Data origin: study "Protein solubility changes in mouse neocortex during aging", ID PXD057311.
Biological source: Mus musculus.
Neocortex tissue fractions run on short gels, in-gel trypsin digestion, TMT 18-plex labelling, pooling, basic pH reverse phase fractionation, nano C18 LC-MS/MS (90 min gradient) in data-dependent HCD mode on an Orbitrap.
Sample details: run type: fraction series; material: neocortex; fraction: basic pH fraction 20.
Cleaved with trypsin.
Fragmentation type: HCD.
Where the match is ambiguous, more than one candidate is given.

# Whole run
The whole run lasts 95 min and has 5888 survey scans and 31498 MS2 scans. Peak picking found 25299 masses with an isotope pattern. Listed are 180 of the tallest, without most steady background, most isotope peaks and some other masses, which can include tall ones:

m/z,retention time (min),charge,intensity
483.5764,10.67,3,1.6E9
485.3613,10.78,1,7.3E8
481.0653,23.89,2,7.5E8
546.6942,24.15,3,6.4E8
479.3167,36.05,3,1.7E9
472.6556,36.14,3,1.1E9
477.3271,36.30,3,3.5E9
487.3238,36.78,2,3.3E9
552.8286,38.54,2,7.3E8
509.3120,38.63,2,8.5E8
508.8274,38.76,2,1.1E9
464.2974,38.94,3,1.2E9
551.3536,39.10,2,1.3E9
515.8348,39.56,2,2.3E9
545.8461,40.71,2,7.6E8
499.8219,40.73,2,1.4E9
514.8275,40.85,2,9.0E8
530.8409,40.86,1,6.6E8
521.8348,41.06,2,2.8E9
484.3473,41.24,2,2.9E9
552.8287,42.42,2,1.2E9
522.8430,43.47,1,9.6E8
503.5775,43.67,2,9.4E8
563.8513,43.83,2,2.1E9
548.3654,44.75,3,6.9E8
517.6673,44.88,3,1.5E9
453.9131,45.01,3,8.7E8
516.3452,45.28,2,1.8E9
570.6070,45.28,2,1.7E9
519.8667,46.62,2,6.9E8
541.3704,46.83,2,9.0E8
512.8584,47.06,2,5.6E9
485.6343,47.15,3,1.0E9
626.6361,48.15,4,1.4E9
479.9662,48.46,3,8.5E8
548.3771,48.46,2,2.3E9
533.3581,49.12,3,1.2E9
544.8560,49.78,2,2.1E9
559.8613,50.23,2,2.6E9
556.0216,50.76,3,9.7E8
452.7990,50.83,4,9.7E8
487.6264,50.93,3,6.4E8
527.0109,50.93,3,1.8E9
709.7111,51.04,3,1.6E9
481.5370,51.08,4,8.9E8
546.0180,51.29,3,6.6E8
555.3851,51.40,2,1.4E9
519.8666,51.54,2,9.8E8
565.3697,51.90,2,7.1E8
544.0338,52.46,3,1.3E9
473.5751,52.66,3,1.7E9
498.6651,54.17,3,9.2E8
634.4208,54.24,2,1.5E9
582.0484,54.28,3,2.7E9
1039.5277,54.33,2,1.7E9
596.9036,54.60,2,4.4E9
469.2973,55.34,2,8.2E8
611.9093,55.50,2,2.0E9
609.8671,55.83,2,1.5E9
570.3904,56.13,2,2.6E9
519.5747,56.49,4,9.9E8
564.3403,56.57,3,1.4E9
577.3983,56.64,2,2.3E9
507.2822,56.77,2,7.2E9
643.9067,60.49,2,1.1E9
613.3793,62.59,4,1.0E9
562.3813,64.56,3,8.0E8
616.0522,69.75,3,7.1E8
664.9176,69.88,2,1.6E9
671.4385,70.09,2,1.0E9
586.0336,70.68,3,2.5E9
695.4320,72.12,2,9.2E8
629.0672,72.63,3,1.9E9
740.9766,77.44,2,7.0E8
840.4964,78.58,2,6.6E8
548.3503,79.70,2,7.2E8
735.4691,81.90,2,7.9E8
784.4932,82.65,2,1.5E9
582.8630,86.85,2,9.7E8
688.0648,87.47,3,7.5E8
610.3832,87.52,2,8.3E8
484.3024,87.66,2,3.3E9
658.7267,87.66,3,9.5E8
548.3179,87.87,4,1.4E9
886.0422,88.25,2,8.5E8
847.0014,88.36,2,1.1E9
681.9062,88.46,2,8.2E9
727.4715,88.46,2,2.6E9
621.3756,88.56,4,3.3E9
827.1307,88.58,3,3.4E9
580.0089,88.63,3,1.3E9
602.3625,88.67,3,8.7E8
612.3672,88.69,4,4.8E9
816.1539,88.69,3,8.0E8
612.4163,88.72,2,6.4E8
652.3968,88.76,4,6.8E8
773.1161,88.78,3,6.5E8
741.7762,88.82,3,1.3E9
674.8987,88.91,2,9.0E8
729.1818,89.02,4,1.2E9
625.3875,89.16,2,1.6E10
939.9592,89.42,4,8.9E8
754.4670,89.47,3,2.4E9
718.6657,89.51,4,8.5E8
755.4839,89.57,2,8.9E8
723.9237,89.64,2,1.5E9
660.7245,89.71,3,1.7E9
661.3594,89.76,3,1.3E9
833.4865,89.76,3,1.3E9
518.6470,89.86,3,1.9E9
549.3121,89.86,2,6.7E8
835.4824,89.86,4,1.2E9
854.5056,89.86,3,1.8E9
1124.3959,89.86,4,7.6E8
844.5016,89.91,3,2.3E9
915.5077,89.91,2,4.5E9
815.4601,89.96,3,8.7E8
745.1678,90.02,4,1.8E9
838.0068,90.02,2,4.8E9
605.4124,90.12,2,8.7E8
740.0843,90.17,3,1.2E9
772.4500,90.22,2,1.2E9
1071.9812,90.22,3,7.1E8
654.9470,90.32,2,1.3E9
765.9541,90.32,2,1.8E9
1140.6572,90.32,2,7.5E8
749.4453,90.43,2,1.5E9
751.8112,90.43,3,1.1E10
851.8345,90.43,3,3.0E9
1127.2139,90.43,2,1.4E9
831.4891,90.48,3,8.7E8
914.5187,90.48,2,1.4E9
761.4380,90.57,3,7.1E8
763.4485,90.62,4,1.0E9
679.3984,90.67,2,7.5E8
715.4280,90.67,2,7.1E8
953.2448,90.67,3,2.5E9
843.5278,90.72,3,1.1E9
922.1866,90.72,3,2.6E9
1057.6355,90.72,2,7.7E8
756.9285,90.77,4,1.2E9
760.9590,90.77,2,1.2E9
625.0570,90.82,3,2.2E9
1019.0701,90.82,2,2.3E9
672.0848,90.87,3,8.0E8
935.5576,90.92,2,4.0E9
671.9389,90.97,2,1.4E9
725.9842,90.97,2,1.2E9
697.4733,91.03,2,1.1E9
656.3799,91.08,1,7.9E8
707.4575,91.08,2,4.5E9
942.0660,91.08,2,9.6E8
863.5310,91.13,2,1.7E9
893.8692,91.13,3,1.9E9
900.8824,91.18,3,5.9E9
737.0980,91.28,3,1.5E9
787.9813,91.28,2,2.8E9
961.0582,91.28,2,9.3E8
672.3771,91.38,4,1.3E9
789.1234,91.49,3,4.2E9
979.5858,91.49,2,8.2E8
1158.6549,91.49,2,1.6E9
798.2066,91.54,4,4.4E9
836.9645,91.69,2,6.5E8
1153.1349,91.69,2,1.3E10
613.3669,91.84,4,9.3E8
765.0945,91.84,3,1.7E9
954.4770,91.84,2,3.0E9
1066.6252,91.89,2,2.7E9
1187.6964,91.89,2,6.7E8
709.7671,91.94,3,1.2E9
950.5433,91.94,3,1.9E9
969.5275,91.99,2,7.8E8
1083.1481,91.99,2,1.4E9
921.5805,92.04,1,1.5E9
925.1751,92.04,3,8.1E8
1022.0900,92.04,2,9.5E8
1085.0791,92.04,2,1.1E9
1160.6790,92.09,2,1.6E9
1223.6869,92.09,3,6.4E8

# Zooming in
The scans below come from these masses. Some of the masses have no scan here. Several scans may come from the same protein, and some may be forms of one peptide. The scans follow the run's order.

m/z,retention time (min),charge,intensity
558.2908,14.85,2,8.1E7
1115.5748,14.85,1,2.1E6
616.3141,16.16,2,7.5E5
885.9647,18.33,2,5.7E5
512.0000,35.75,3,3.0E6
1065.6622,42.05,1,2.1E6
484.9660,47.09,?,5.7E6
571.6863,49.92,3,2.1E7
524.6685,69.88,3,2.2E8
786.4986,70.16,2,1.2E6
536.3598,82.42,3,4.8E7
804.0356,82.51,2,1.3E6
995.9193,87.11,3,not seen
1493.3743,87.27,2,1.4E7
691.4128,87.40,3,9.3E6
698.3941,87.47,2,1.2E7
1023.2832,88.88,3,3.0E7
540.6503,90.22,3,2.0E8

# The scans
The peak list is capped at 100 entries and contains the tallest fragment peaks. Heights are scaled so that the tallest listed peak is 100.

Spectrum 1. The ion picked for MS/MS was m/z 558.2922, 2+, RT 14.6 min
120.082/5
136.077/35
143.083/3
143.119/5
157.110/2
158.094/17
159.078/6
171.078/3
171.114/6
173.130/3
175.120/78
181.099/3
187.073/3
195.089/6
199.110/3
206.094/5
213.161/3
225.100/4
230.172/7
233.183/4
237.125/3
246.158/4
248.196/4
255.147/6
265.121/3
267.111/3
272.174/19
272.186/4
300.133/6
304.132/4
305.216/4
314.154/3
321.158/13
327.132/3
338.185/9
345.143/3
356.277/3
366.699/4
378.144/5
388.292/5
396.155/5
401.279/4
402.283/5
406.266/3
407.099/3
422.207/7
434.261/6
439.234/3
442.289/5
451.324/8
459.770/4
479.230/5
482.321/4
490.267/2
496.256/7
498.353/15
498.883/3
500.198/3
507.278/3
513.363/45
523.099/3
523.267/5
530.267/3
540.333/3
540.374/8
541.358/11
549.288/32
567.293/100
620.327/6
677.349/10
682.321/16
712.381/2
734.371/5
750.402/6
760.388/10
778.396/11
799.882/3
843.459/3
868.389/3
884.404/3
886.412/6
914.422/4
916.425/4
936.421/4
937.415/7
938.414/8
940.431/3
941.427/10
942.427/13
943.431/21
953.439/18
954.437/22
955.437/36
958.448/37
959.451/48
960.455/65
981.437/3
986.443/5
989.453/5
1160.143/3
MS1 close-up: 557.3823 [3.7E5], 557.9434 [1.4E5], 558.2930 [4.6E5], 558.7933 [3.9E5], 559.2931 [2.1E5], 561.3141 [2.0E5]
What each peak is: y1 +R (175.120) | y2 +Y (338.185) | y3 +T (439.234) | y4 +G (496.256) | y5 +A (567.293) | y6 +D (682.321) | b1 +[+304.2071]-E (434.261) | b2 +D (549.288) | b3 +A (620.327) | b4 +G (677.349) | b5 +T (778.396) | y1-H2O (157.110) | y1-NH3 (158.094) | y2-NH3 (321.158) | y3-NH3 (422.207) | y4-NH3 (479.230) | b5-H2O (760.388) | a1 (406.266) | a5 (750.402) | internal DAGT (345.143) | imm(Y) (136.077) | tag ion (305.216)
Peptide call: [+304.2071]-EDAGTYR
Certainty: near certain, 99%

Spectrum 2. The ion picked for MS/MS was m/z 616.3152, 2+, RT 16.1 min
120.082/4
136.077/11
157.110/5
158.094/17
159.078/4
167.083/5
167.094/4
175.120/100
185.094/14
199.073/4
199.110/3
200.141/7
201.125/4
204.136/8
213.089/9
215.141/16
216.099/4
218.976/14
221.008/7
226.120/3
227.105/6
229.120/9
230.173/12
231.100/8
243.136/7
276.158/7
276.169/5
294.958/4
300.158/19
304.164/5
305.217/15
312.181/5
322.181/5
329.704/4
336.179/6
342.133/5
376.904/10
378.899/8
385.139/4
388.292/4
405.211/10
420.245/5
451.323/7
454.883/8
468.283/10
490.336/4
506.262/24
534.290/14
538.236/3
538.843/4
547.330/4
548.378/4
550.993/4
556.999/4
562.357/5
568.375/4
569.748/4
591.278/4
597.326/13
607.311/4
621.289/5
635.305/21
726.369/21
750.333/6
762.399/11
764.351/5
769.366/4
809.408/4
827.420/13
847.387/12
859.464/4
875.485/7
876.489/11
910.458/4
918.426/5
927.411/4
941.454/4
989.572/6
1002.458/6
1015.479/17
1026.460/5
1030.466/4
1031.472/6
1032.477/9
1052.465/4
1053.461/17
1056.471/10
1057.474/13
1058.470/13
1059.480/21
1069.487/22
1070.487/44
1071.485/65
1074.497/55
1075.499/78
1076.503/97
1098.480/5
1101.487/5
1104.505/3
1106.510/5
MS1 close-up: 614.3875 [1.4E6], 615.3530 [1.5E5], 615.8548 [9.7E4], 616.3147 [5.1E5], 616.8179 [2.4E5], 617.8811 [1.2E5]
What each peak is: y1 +R (175.120) | y2 +E (304.164) | y3 +T (405.211) | y4 +T (506.262) | y5 +E (635.305) | y6 +E (764.351) | b1 +[+304.2071]-Y (468.283) | b2 +E (597.326) | b3 +E (726.369) | b4 +T (827.420) | y1-H2O (157.110) | y1-NH3 (158.094) | b4-H2O (809.408) | b5-H2O (910.458) | parent-H2O++ (607.311) | imm(Y) (136.077) | tag ion (305.217)
Peptide call: [+304.2071]-YEETTER
Certainty: near certain, 99%

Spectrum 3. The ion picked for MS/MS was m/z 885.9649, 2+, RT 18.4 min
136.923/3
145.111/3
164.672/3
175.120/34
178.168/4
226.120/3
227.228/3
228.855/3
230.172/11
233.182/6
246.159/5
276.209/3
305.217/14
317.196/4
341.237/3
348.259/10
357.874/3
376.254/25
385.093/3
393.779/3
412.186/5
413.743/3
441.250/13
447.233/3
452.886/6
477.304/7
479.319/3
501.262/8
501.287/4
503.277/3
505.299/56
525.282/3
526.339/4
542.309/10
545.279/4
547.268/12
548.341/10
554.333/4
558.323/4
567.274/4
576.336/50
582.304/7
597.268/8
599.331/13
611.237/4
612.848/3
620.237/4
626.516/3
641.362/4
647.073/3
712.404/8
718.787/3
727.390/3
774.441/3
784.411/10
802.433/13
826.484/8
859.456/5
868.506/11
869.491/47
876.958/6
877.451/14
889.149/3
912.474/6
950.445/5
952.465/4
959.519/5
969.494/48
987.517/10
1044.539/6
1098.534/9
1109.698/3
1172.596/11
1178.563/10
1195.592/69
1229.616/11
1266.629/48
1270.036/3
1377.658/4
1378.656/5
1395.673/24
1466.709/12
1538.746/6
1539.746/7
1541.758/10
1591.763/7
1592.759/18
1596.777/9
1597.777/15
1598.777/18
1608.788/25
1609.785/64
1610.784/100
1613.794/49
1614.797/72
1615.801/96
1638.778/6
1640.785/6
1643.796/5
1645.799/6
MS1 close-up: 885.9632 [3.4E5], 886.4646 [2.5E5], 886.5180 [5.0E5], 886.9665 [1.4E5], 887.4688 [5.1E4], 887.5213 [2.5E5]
What each peak is: y1 +R (175.120) | y2 +A (246.159) | y3 +A (317.196) | y5 +PQ (542.309) | y6 +G (599.331) | y7 +Q (727.390) | y8 +G (784.411) | y9 +Q (912.474) | y10 +G (969.494) | y11 +E (1098.534) | y12 +P (1195.592) | y13 +A (1266.629) | y14 +E (1395.673) | b1 +[+304.2071]-A (376.254) | b2 +E (505.299) | b3 +A (576.336) | b5 +PE (802.433) | b6 +G (859.456) | b7 +Q (987.517) | b8 +G (1044.539) | b9 +Q (1172.596) | b10 +G (1229.616) | y5-NH3 (525.282) | y6-NH3 (582.304) | y10-NH3 (952.465) | y12-NH3 (1178.563) | y14-H2O (1377.658) | y14-NH3 (1378.656) | b3-H2O (558.323) | a1 (348.259) | a2 (477.304) | a3 (548.341) | a5 (774.441) | a7 (959.519) | parent-H2O++ (876.958) | parent-NH3++ (877.451) | internal PQ (226.120) | internal PEGQ (412.186) | internal PEGQGQ (597.268) | tag ion (305.217)
Peptide call: [+304.2071]-AEAPEGQGQGPQAAR
Certainty: near certain, 99%

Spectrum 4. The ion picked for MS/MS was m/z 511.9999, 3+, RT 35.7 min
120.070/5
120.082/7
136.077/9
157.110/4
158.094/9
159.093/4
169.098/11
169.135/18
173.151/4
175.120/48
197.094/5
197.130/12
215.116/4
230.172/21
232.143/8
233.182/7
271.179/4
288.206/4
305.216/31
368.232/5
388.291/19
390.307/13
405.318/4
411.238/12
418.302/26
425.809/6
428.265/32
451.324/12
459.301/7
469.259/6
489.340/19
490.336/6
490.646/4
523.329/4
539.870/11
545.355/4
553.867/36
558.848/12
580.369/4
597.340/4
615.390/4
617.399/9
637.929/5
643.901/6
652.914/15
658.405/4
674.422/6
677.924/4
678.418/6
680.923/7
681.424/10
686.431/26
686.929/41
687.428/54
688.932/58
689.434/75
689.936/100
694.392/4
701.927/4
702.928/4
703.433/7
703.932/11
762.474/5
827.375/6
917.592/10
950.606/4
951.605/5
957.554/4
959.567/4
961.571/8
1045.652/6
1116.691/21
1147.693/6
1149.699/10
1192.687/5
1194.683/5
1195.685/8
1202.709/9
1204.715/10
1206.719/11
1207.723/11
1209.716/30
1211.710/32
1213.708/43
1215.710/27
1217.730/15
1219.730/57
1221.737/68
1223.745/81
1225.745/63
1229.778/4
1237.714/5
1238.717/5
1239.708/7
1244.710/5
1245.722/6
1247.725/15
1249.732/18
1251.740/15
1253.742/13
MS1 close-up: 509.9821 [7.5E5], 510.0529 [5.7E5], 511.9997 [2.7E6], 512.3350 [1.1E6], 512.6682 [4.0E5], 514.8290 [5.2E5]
What each peak is: y1 +R (175.120) | y2 +G (232.143) | y4 +PV (428.265) | y6 +GK[+304.2071] (917.592) | y6++ (459.301) | y7 +Q (1045.652) | y7++ (523.329) | y8 +A (1116.691) | y8++ (558.848) | b1 +[+304.2071]-L (418.302) | b2 +A (489.340) | b3 +Q (617.399) | b4 +G (674.422) | b5++ +K[+304.2071] (553.867) | y1-H2O (157.110) | y1-NH3 (158.094) | y2-NH3 (215.116) | y4-NH3 (411.238) | b5-NH3++ (545.355) | a1 (390.307) | tag ion (305.216)
Peptide call: [+304.2071]-LAQGK[+304.2071]PVGR
Certainty: near certain, 99%

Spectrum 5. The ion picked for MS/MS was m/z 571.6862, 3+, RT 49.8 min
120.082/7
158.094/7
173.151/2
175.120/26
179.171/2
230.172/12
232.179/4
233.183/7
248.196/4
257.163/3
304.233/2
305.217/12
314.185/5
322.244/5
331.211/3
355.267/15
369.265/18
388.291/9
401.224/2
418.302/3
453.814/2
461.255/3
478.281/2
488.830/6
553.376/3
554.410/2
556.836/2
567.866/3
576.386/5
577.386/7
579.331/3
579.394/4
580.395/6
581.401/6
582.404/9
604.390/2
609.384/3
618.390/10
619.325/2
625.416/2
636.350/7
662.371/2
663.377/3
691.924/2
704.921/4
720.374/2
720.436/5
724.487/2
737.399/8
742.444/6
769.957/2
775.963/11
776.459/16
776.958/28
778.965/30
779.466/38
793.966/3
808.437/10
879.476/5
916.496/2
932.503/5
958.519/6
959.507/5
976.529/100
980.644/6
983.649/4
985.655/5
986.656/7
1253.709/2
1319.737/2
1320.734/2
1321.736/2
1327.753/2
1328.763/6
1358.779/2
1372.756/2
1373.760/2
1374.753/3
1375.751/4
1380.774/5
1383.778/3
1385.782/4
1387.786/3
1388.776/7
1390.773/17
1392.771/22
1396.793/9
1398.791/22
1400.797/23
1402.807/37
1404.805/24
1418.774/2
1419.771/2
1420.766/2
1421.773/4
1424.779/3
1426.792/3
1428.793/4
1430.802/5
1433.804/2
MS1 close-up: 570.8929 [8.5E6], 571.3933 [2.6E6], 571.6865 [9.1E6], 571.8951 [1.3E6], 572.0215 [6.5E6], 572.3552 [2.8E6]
What each peak is: y1 +R (175.120) | y3 +GV (331.211) | y4 +F (478.281) | y5 +T (579.331) | y6 +G (636.350) | y7 +T (737.399) | y8 +A (808.437) | y9 +A (879.476) | y10 +P (976.529) | b1++ +[+304.2071]-K[+304.2071] (369.265) | b4++ +PAA (488.830) | b6++ +TG (567.866) | b7++ +T (618.390) | b8++ +F (691.924) | b9++ +G (720.436) | y1-NH3 (158.094) | y2-NH3 (257.163) | y3-NH3 (314.185) | y4-NH3 (461.255) | y6-NH3 (619.325) | y7-NH3 (720.374) | y10-H2O (958.519) | y10-NH3 (959.507) | b7-H2O++ (609.384) | imm(F) (120.082) | tag ion (305.217)
Peptide call: [+304.2071]-K[+304.2071]PAATGTFGVR
Certainty: near certain, 99%

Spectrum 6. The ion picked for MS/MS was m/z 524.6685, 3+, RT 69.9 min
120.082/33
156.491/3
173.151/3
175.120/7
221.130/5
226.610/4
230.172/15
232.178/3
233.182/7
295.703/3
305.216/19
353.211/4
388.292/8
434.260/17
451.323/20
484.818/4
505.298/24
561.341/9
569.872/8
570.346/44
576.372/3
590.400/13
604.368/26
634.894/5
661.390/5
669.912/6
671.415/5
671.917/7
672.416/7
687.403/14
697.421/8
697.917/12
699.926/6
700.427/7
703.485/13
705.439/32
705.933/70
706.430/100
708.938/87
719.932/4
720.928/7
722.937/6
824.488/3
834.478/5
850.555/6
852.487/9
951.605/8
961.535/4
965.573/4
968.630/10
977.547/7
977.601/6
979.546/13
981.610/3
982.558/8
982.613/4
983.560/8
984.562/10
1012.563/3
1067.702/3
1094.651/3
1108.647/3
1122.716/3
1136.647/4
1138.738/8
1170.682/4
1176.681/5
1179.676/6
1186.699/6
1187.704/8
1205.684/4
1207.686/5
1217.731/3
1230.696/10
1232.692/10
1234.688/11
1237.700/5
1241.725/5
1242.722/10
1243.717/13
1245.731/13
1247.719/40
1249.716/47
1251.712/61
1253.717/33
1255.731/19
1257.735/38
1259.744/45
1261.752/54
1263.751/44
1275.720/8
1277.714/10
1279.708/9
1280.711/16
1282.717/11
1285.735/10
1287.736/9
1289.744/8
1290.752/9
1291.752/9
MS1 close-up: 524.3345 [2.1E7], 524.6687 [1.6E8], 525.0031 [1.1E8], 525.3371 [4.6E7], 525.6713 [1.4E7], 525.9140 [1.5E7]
What each peak is: y1 +K[+304.2071] (451.323) | y5 (968.630) | y5++ (484.818) | y6 +V (1067.702) | y7 +A (1138.738) | y7++ (569.872) | b1 +[+304.2071]-E (434.260) | b2 +A (505.298) | b3 +V (604.368) | b5 +TF (852.487) | b6 +L (965.573) | b7++ +R (561.341) | y2-NH3 (590.400) | y2-NH3++ (295.703) | y3-NH3 (703.485) | y4-NH3 (850.555) | y5-NH3 (951.605) | b4-H2O (687.403) | b5-H2O (834.478) | a3 (576.372) | a5 (824.488) | imm(F) (120.082) | tag ion (305.216)
Peptide call: [+304.2071]-EAVTFLRK[+304.2071]
Certainty: near certain, 99%

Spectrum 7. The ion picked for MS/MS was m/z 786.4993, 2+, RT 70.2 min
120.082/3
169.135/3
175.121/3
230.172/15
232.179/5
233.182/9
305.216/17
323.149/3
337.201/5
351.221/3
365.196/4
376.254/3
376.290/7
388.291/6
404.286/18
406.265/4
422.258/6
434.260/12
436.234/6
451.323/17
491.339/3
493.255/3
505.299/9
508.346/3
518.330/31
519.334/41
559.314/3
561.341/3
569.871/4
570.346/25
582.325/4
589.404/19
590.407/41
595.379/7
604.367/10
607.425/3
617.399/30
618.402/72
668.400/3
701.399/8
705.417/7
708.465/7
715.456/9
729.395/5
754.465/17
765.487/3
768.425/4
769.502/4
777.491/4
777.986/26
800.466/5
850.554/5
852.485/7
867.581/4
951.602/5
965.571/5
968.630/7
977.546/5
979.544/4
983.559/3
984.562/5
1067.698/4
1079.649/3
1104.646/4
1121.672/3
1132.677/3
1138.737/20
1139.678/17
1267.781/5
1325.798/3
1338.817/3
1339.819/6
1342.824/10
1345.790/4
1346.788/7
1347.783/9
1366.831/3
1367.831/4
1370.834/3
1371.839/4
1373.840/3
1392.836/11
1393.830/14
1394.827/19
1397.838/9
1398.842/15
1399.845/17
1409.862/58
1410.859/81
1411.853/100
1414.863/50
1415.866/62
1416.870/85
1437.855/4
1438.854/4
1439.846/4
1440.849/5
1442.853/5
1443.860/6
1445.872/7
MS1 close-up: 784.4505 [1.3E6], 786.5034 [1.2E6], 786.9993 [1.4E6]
The same neutral mass as scan 6, in a different charge state and at about the same time. Recurring here: that scan's b5, b6, b7++, y1, y5, y6, y7 and y7++.
What each peak is: y1 +K[+304.2071] (451.323) | y2 +R (607.425) | y4 +FL (867.581) | y5 +T (968.630) | y6 +V (1067.698) | y7 +A (1138.737) | y7++ (569.871) | b1 +[+304.2071]-E (434.260) | b2 +A (505.299) | b3 +V (604.367) | b4 +T (705.417) | b5 +F (852.485) | b6 +L (965.571) | b7 +R (1121.672) | b7++ (561.341) | y4-NH3 (850.554) | y5-NH3 (951.602) | b7-NH3 (1104.646) | a1 (406.265) | parent-H2O++ (777.491) | parent-NH3++ (777.986) | imm(F) (120.082) | tag ion (305.216)
Peptide call: [+304.2071]-EAVTFLRK[+304.2071]
Certainty: very likely, 90%

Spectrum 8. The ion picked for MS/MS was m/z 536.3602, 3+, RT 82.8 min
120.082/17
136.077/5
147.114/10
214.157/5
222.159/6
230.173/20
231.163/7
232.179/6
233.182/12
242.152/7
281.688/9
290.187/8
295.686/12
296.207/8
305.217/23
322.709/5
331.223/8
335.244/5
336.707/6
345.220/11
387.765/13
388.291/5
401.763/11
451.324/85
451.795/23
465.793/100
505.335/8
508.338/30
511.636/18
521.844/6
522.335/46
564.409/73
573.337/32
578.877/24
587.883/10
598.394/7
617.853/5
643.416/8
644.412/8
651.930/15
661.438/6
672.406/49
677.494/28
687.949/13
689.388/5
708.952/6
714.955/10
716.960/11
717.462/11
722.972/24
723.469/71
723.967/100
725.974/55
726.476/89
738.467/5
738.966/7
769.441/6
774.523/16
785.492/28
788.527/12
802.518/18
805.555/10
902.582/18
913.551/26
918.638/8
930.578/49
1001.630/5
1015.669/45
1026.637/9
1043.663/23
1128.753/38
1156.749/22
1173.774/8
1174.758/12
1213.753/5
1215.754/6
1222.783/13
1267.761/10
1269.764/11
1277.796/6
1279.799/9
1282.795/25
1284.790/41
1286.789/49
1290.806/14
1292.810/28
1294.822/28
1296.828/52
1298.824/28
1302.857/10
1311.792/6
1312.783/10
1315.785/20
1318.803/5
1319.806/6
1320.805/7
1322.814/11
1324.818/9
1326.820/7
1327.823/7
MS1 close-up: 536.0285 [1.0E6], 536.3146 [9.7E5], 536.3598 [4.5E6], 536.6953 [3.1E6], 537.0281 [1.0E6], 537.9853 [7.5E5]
What each peak is: y1 +K[+304.2071] (451.324) | y2 +L (564.409) | y3 +I (677.494) | y4 +Q (805.555) | y5 +I (918.638) | b1++ +[+304.2071]-R (231.163) | b2++ +E (295.686) | b3++ +V (345.220) | b4 +I (802.518) | b4++ (401.763) | b5 +Q (930.578) | b5++ (465.793) | b6 +I (1043.663) | b6++ (522.335) | b7 +L (1156.749) | b7++ (578.877) | y4-NH3 (788.527) | b2-NH3 (573.337) | b3-NH3 (672.406) | b3-NH3++ (336.707) | b4-NH3 (785.492) | b5-NH3 (913.551) | b6-NH3 (1026.637) | a3 (661.438) | a4 (774.523) | a5 (902.582) | a6 (1015.669) | a7 (1128.753) | tag ion (305.217)
Peptide call: [+304.2071]-REVIQILK[+304.2071]
Certainty: near certain, 99%

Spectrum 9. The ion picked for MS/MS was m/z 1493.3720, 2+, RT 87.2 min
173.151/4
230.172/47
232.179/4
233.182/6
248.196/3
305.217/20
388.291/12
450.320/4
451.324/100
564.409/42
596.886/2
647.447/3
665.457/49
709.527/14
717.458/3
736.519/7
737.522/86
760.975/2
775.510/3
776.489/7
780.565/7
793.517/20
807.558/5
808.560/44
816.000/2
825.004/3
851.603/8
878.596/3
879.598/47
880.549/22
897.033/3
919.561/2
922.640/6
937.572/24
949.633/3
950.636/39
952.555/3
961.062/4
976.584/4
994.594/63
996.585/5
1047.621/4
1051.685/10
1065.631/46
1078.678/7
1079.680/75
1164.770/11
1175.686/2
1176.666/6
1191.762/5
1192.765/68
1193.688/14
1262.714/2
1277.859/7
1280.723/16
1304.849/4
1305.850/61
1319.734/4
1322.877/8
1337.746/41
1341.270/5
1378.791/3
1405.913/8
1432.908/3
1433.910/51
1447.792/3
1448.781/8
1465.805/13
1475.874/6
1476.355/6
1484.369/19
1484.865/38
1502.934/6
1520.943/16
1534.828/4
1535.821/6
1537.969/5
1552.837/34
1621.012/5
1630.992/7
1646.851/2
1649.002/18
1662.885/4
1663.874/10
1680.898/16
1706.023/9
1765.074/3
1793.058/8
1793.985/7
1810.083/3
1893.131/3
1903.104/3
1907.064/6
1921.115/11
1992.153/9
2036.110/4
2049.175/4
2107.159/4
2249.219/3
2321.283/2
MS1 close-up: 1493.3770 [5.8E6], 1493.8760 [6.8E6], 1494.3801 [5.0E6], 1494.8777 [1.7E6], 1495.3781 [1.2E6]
What each peak is: y1 +K[+304.2071] (451.324) | y2 +L (564.409) | y3 +T (665.457) | y4 +Q (793.517) | y5 +S (880.549) | y6 +G (937.572) | y7 +G (994.594) | y8 +A (1065.631) | y9 +Q (1193.688) | y10 +S (1280.723) | y11 +G (1337.746) | y12 +Q (1465.805) | y13 +S (1552.837) | y14 +Q (1680.898) | y15 +L (1793.985) | y16 +L (1907.064) | y17 +E (2036.110) | y18 +A (2107.159) | y20 +AA (2249.219) | b1 +[+304.2071]-K[+304.2071] (737.522) | b2 +A (808.560) | b3 +A (879.598) | b4 +A (950.636) | b5 +E (1079.680) | b6 +L (1192.765) | b7 +L (1305.850) | b8 +Q (1433.910) | b9 +S (1520.943) | b10 +Q (1649.002) | b10++ (825.004) | b11 +G (1706.023) | b12 +S (1793.058) | b12++ (897.033) | b13 +Q (1921.115) | b13++ (961.062) | b14 +A (1992.153) | b14++ (996.585) | b15 +G (2049.175) | b18 +GSQ (2321.283) | y3-H2O (647.447) | y4-H2O (775.510) | y4-NH3 (776.489) | y6-H2O (919.561) | y7-H2O (976.584) | y8-H2O (1047.621) | y9-H2O (1175.686) | y9-NH3 (1176.666) | y10-H2O (1262.714) | y11-H2O (1319.734) | y12-H2O (1447.792) | y12-NH3 (1448.781) | y13-H2O (1534.828) | y13-NH3 (1535.821) | y14-H2O (1662.885) | y14-NH3 (1663.874) | b9-H2O (1502.934) | b10-H2O (1630.992) | b10-H2O++ (816.000) | b13-H2O (1903.104) | b13-NH3++ (952.555) | a1 (709.527) | a2 (780.565) | a3 (851.603) | a4 (922.640) | a5 (1051.685) | a6 (1164.770) | a7 (1277.859) | a8 (1405.913) | a10 (1621.012) | a13 (1893.131) | parent-H2O++ (1484.369) | parent-NH3++ (1484.865) | tag ion (305.217)
Peptide call: [+304.2071]-K[+304.2071]AAAELLQSQGSQAGGSQTLK[+304.2071]
Certainty: near certain, 99%

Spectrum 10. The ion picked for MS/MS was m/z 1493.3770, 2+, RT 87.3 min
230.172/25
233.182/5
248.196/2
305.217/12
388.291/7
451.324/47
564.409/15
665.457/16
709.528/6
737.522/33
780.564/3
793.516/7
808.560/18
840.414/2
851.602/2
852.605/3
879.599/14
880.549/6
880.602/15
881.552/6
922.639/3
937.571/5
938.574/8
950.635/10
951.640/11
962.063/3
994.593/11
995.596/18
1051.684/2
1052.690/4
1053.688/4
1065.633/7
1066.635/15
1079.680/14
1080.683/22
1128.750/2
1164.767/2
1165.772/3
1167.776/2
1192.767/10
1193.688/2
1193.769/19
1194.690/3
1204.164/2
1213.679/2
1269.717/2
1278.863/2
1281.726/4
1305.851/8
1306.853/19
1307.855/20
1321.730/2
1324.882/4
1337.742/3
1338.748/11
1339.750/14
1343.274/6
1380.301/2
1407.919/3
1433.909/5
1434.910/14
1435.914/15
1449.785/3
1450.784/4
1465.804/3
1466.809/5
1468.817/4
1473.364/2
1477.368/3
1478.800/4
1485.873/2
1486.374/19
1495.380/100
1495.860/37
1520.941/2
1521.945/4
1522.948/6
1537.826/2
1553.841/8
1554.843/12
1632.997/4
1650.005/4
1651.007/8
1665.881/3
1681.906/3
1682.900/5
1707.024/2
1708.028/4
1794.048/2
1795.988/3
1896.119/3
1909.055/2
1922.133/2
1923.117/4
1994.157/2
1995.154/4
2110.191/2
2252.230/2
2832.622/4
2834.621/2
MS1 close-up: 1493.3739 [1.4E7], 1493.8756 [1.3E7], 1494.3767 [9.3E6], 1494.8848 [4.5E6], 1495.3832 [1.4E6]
The same precursor as scan 9 and at about the same time. Recurring here: that scan's y4, y5, y6, y7, y8, y9, y11 and y12.
What each peak is: y1 +K[+304.2071] (451.324) | y2 +L (564.409) | y3 +T (665.457) | y4 +Q (793.516) | y5 +S (880.549) | y6 +G (937.571) | y7 +G (994.593) | y8 +A (1065.633) | y9 +Q (1193.688) | y11 +GS (1337.742) | y12 +Q (1465.804) | b1 +[+304.2071]-K[+304.2071] (737.522) | b2 +A (808.560) | b3 +A (879.599) | b4 +A (950.635) | b5 +E (1079.680) | b6 +L (1192.767) | b7 +L (1305.851) | b8 +Q (1433.909) | b9 +S (1520.941) | a1 (709.528) | a2 (780.564) | a3 (851.602) | a4 (922.639) | a5 (1051.684) | a6 (1164.767) | tag ion (305.217) | b3 M+1 (880.602) | y5 M+1 (881.552) | b4 M+1 (951.640) | a6 M+1 (1165.772) | y12 M+1 (1466.809)
Peptide call: [+304.2071]-K[+304.2071]AAAELLQSQGSQAGGSQTLK[+304.2071]
Certainty: near certain, 99%

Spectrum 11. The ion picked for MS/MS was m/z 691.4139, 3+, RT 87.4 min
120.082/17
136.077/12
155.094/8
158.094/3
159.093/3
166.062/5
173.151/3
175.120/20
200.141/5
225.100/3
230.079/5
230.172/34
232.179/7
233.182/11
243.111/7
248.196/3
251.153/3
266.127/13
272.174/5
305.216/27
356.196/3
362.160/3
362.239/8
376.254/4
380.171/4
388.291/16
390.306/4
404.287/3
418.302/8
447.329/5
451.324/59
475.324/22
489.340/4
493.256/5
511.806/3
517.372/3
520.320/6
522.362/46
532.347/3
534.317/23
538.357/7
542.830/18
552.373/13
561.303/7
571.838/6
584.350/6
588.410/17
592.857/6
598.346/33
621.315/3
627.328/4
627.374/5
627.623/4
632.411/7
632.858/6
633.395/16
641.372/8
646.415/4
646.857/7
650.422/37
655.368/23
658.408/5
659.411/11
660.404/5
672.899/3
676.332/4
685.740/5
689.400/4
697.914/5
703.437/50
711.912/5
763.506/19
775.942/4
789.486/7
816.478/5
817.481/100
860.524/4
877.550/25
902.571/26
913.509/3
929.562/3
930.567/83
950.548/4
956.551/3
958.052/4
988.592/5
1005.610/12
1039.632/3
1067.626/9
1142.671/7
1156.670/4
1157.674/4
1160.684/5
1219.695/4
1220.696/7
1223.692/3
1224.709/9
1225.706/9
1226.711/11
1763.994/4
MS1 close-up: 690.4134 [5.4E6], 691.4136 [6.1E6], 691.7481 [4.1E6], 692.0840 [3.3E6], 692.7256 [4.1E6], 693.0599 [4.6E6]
What each peak is: y1 +K[+304.2071] (451.324) | y2 +A (522.362) | y3 +Q (650.422) | y4 +I (763.506) | y5 +N (877.550) | y6 +Q (1005.610) | y7 +H (1142.671) | y7++ (571.838) | b1 +[+304.2071]-G (362.239) | b2 +L (475.324) | b3 +L (588.410) | b4 +D (703.437) | b5 +N (817.481) | b6 +L (930.567) | b7 +H (1067.626) | b7++ (534.317) | b8++ +Q (598.346) | b9++ +N (655.368) | b10++ +I (711.912) | b11++ +Q (775.942) | y3-H2O (632.411) | y3-NH3 (633.395) | y5-NH3 (860.524) | y6-NH3 (988.592) | b9-NH3++ (646.857) | a2 (447.329) | a5 (789.486) | a6 (902.571) | a7 (1039.632) | parent-NH3+++ (685.740) | internal DN (230.079) | internal QN (243.111) | internal LH (251.153) | internal HQ (266.127) | internal QNI (356.196) | internal HQN (380.171) | internal NLHQ (493.256) | tag ion (305.216)
Peptide call: [+304.2071]-GLLDNLHQNIQAK[+304.2071]
Certainty: near certain, 99%

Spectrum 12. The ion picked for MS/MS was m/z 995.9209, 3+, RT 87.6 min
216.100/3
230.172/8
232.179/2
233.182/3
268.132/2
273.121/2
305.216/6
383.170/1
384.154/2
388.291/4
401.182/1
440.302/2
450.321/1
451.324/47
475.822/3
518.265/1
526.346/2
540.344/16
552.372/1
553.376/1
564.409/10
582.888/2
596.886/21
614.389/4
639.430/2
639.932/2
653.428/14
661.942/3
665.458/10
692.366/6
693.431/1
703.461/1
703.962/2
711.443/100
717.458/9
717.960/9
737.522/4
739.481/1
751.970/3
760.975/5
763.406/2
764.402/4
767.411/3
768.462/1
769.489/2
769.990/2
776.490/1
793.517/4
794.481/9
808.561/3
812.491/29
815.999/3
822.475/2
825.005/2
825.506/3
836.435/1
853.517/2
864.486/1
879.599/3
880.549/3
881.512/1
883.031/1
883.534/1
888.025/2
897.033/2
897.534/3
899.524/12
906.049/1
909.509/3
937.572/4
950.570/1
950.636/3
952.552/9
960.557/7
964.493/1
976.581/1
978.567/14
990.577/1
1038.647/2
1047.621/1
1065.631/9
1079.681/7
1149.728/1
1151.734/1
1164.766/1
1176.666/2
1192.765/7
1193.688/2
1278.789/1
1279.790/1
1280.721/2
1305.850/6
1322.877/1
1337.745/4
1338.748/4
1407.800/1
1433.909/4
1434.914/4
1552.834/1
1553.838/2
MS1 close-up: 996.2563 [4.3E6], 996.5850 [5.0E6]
Same neutral mass as scan 10, in a different charge state and at about the same time. Recurring here: scan 10's y2, y3, y4, y5, y6, y8, y9 and y11.
What each peak is: y1 +K[+304.2071] (451.324) | y2 +L (564.409) | y3 +T (665.458) | y4 +Q (793.517) | y5 +S (880.549) | y6 +G (937.572) | y8 +AG (1065.631) | y9 +Q (1193.688) | y10 +S (1280.721) | y11 +G (1337.745) | y13 +SQ (1552.834) | b1 +[+304.2071]-K[+304.2071] (737.522) | b2 +A (808.561) | b3 +A (879.599) | b3++ (440.302) | b4 +A (950.636) | b4++ (475.822) | b5 +E (1079.681) | b5++ (540.344) | b6 +L (1192.765) | b6++ (596.886) | b7 +L (1305.850) | b7++ (653.428) | b8 +Q (1433.909) | b8++ (717.458) | b9++ +S (760.975) | b10++ +Q (825.005) | b11++ +G (853.517) | b12++ +S (897.033) | y4-NH3 (776.490) | y7-H2O (976.581) | y8-H2O (1047.621) | y9-NH3 (1176.666) | b9-H2O++ (751.970) | b10-H2O++ (815.999) | b12-H2O++ (888.025) | b13-NH3++ (952.552) | a6 (1164.766) | internal QS (216.100) | internal SQG (273.121) | internal QSQG (401.182) | tag ion (305.216) | b8++ M+1 (717.960) | b10++ M+1 (825.506) | b12++ M+1 (897.534) | y11 M+1 (1338.748) | b8 M+1 (1434.914) | y13 M+1 (1553.838)
Peptide call: [+304.2071]-K[+304.2071]AAAELLQSQGSQAGGSQTLK[+304.2071]
Certainty: near certain, 99%

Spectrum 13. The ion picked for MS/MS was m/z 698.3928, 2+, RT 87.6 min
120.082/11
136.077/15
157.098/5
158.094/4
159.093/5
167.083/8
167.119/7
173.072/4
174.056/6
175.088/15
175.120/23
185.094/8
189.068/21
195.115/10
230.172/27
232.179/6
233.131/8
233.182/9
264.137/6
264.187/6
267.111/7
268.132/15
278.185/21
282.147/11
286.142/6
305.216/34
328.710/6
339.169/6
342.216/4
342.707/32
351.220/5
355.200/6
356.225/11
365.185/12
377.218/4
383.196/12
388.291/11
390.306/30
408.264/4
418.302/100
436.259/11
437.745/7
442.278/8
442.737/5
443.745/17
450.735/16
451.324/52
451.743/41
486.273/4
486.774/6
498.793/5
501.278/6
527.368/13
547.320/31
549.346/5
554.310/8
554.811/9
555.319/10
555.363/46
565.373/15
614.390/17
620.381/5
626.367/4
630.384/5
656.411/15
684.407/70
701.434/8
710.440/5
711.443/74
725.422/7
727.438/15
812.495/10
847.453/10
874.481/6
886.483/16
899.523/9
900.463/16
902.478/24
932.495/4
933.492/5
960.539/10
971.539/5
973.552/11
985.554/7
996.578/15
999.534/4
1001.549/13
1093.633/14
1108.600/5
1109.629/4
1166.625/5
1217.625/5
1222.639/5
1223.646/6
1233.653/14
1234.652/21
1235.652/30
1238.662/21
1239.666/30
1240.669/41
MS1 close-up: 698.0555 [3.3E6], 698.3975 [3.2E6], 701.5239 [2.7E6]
What each peak is: y1 +R (175.120) | y9 (847.453) | y10 +I (960.539) | b1 +[+304.2071]-M (436.259) | b2 +I (549.346) | b3 +A (620.381) | b9 (1108.600) | y1-NH3 (158.094) | y3-NH3 (342.216) | a1 (408.264) | tag ion (305.216)
Peptide call: [+304.2071]-MIAMGSAAALR
Certainty: long shot, 35%
Competing matches: other, likely, 65%

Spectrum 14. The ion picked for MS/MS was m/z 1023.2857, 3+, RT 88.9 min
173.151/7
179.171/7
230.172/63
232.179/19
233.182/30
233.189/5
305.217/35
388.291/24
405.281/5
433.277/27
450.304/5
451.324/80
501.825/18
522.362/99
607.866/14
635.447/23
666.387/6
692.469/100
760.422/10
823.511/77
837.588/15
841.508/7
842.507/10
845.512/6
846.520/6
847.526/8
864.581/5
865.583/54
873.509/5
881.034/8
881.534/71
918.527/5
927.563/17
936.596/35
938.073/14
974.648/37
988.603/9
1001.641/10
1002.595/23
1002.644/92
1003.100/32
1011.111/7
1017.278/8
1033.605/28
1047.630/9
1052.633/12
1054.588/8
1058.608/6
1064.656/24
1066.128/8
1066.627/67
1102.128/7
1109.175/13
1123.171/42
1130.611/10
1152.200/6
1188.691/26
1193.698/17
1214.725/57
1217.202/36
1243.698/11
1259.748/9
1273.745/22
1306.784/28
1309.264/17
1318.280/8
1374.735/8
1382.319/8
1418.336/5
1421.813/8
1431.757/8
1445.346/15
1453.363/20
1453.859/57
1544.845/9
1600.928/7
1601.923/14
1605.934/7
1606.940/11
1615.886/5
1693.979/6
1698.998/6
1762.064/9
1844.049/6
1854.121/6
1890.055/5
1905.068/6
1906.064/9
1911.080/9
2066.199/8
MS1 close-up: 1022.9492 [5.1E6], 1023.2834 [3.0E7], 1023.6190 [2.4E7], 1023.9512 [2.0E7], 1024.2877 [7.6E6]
What each peak is: y1 +K[+304.2071] (451.324) | y2 +A (522.362) | y3 +I (635.447) | y4 +G (692.469) | y5 +M (823.511) | y6 +L (936.596) | y7 +Q (1064.656) | y8 +E (1193.698) | y9 +L (1306.784) | y10 +D (1421.813) | y11 +K[+304.2071] (1854.121) | y11++ (927.563) | y13 +PD (2066.199) | y13++ (1033.605) | y14++ +H (1102.128) | y15++ +K[+304.2071] (1318.280) | b1 +[+304.2071]-Q (433.277) | b2 +K[+304.2071] (865.583) | b3 +H (1002.644) | b3++ (501.825) | b5 +PD (1214.725) | b5++ (607.866) | b7 +K[+304.2071]D (1762.064) | b7++ (881.534) | b8++ +L (938.073) | b9++ +E (1002.595) | b10++ +Q (1066.627) | b11++ +L (1123.171) | b12++ +M (1188.691) | b13++ +G (1217.202) | b14++ +I (1273.745) | b15++ +A (1309.264) | y7-NH3 (1047.630) | a1 (405.281) | a2 (837.588) | a3 (974.648) | parent-H2O+++ (1017.278) | internal PDK[+304.2071]D (760.422) | internal PDK[+304.2071]DL (873.509) | tag ion (305.217) | b9++ M+1 (1003.100)
Peptide call: [+304.2071]-QK[+304.2071]HPDK[+304.2071]DLEQLMGIAK[+304.2071]
Certainty: near certain, 99%

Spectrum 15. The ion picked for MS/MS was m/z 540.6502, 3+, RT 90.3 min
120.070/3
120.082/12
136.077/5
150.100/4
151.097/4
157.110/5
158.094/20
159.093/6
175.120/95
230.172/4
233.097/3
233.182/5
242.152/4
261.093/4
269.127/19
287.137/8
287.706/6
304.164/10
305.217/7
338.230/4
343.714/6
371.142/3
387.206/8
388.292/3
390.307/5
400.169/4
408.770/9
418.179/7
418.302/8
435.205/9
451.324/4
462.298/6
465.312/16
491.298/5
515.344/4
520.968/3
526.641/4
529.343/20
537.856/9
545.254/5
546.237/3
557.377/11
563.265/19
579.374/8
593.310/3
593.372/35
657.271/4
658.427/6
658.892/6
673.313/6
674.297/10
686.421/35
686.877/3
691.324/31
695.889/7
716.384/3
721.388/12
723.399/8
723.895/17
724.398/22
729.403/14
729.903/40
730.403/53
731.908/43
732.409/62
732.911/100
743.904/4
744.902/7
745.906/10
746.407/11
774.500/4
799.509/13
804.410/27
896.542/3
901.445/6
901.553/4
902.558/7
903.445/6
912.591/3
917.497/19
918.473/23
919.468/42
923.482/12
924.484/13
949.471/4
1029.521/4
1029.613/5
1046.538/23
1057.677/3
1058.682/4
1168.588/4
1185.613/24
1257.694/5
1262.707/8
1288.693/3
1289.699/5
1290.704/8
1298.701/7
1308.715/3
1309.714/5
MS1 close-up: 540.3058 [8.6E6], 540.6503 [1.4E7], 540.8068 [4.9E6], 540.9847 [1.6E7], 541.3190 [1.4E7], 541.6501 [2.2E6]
What each peak is: y1 +R (175.120) | y2 +E (304.164) | y3 +M (435.205) | y4 +Q (563.265) | y5 +Q (691.324) | y6 +L (804.410) | y7 +L (917.497) | y8 +E (1046.538) | b1 +[+304.2071]-I (418.302) | b2++ +R (287.706) | b4++ +EL (408.770) | b5++ +L (465.312) | b6 +Q (1057.677) | b6++ (529.343) | b7++ +Q (593.372) | b8++ +M (658.892) | y1-H2O (157.110) | y1-NH3 (158.094) | y2-NH3 (287.137) | y3-NH3 (418.179) | y4-H2O (545.254) | y4-NH3 (546.237) | y5-H2O (673.313) | y5-NH3 (674.297) | y8-NH3 (1029.521) | y9-NH3 (1185.613) | y9-NH3++ (593.310) | b2-NH3 (557.377) | b3-NH3 (686.421) | b3-NH3++ (343.714) | b4-NH3 (799.509) | b5-NH3 (912.591) | a1 (390.307) | internal ME-CO (233.097) | internal LQ (242.152) | internal ME (261.093) | tag ion (305.217) | b6 M+1 (1058.682)
Peptide call: [+304.2071]-IRELLQQMER
Certainty: near certain, 99%

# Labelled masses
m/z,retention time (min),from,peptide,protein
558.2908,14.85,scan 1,[+304.2071]-EDAGTYR,Icam5
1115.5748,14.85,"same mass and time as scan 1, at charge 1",[+304.2071]-EDAGTYR,Icam5
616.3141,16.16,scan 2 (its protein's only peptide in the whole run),[+304.2071]-YEETTER,Klhl42 (rests on one peptide)
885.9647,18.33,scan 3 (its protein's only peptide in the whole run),[+304.2071]-AEAPEGQGQGPQAAR,Ppp1r12c (rests on one peptide)
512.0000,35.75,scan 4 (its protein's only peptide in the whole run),[+304.2071]-LAQGK[+304.2071]PVGR,Fam221a (rests on one peptide)
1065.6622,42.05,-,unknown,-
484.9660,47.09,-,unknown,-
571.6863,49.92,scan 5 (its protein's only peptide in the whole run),[+304.2071]-K[+304.2071]PAATGTFGVR,Arhgap21 (rests on one peptide)
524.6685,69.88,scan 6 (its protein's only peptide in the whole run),[+304.2071]-EAVTFLRK[+304.2071],Dlst (rests on one peptide)
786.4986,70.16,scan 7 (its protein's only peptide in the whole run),[+304.2071]-EAVTFLRK[+304.2071],Dlst (rests on one peptide)
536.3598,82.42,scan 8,[+304.2071]-REVIQILK[+304.2071],Slc8a2
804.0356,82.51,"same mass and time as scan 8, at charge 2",[+304.2071]-REVIQILK[+304.2071],Slc8a2
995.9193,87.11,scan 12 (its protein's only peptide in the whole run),[+304.2071]-K[+304.2071]AAAELLQSQGSQAGGSQTLK[+304.2071],Septin6 (rests on one peptide)
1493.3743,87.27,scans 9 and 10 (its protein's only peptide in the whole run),[+304.2071]-K[+304.2071]AAAELLQSQGSQAGGSQTLK[+304.2071],Septin6 (rests on one peptide)
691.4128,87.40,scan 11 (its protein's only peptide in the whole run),[+304.2071]-GLLDNLHQNIQAK[+304.2071],Inpp4b (rests on one peptide)
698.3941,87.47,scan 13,[+304.2071]-MIAMGSAAALR (only a guess),"Apc (or a close relative), if the peptide is right"
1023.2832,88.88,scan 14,[+304.2071]-QK[+304.2071]HPDK[+304.2071]DLEQLMGIAK[+304.2071],Slc8a2
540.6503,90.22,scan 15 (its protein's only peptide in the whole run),[+304.2071]-IRELLQQMER,Lancl1 (rests on one peptide)

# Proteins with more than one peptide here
- Scans 8 and 14: 2 peptides of Sodium/calcium exchanger 2 (Slc8a2, Q8K596). These scans cover residues 313-320 and 324-339 of its 921 residues.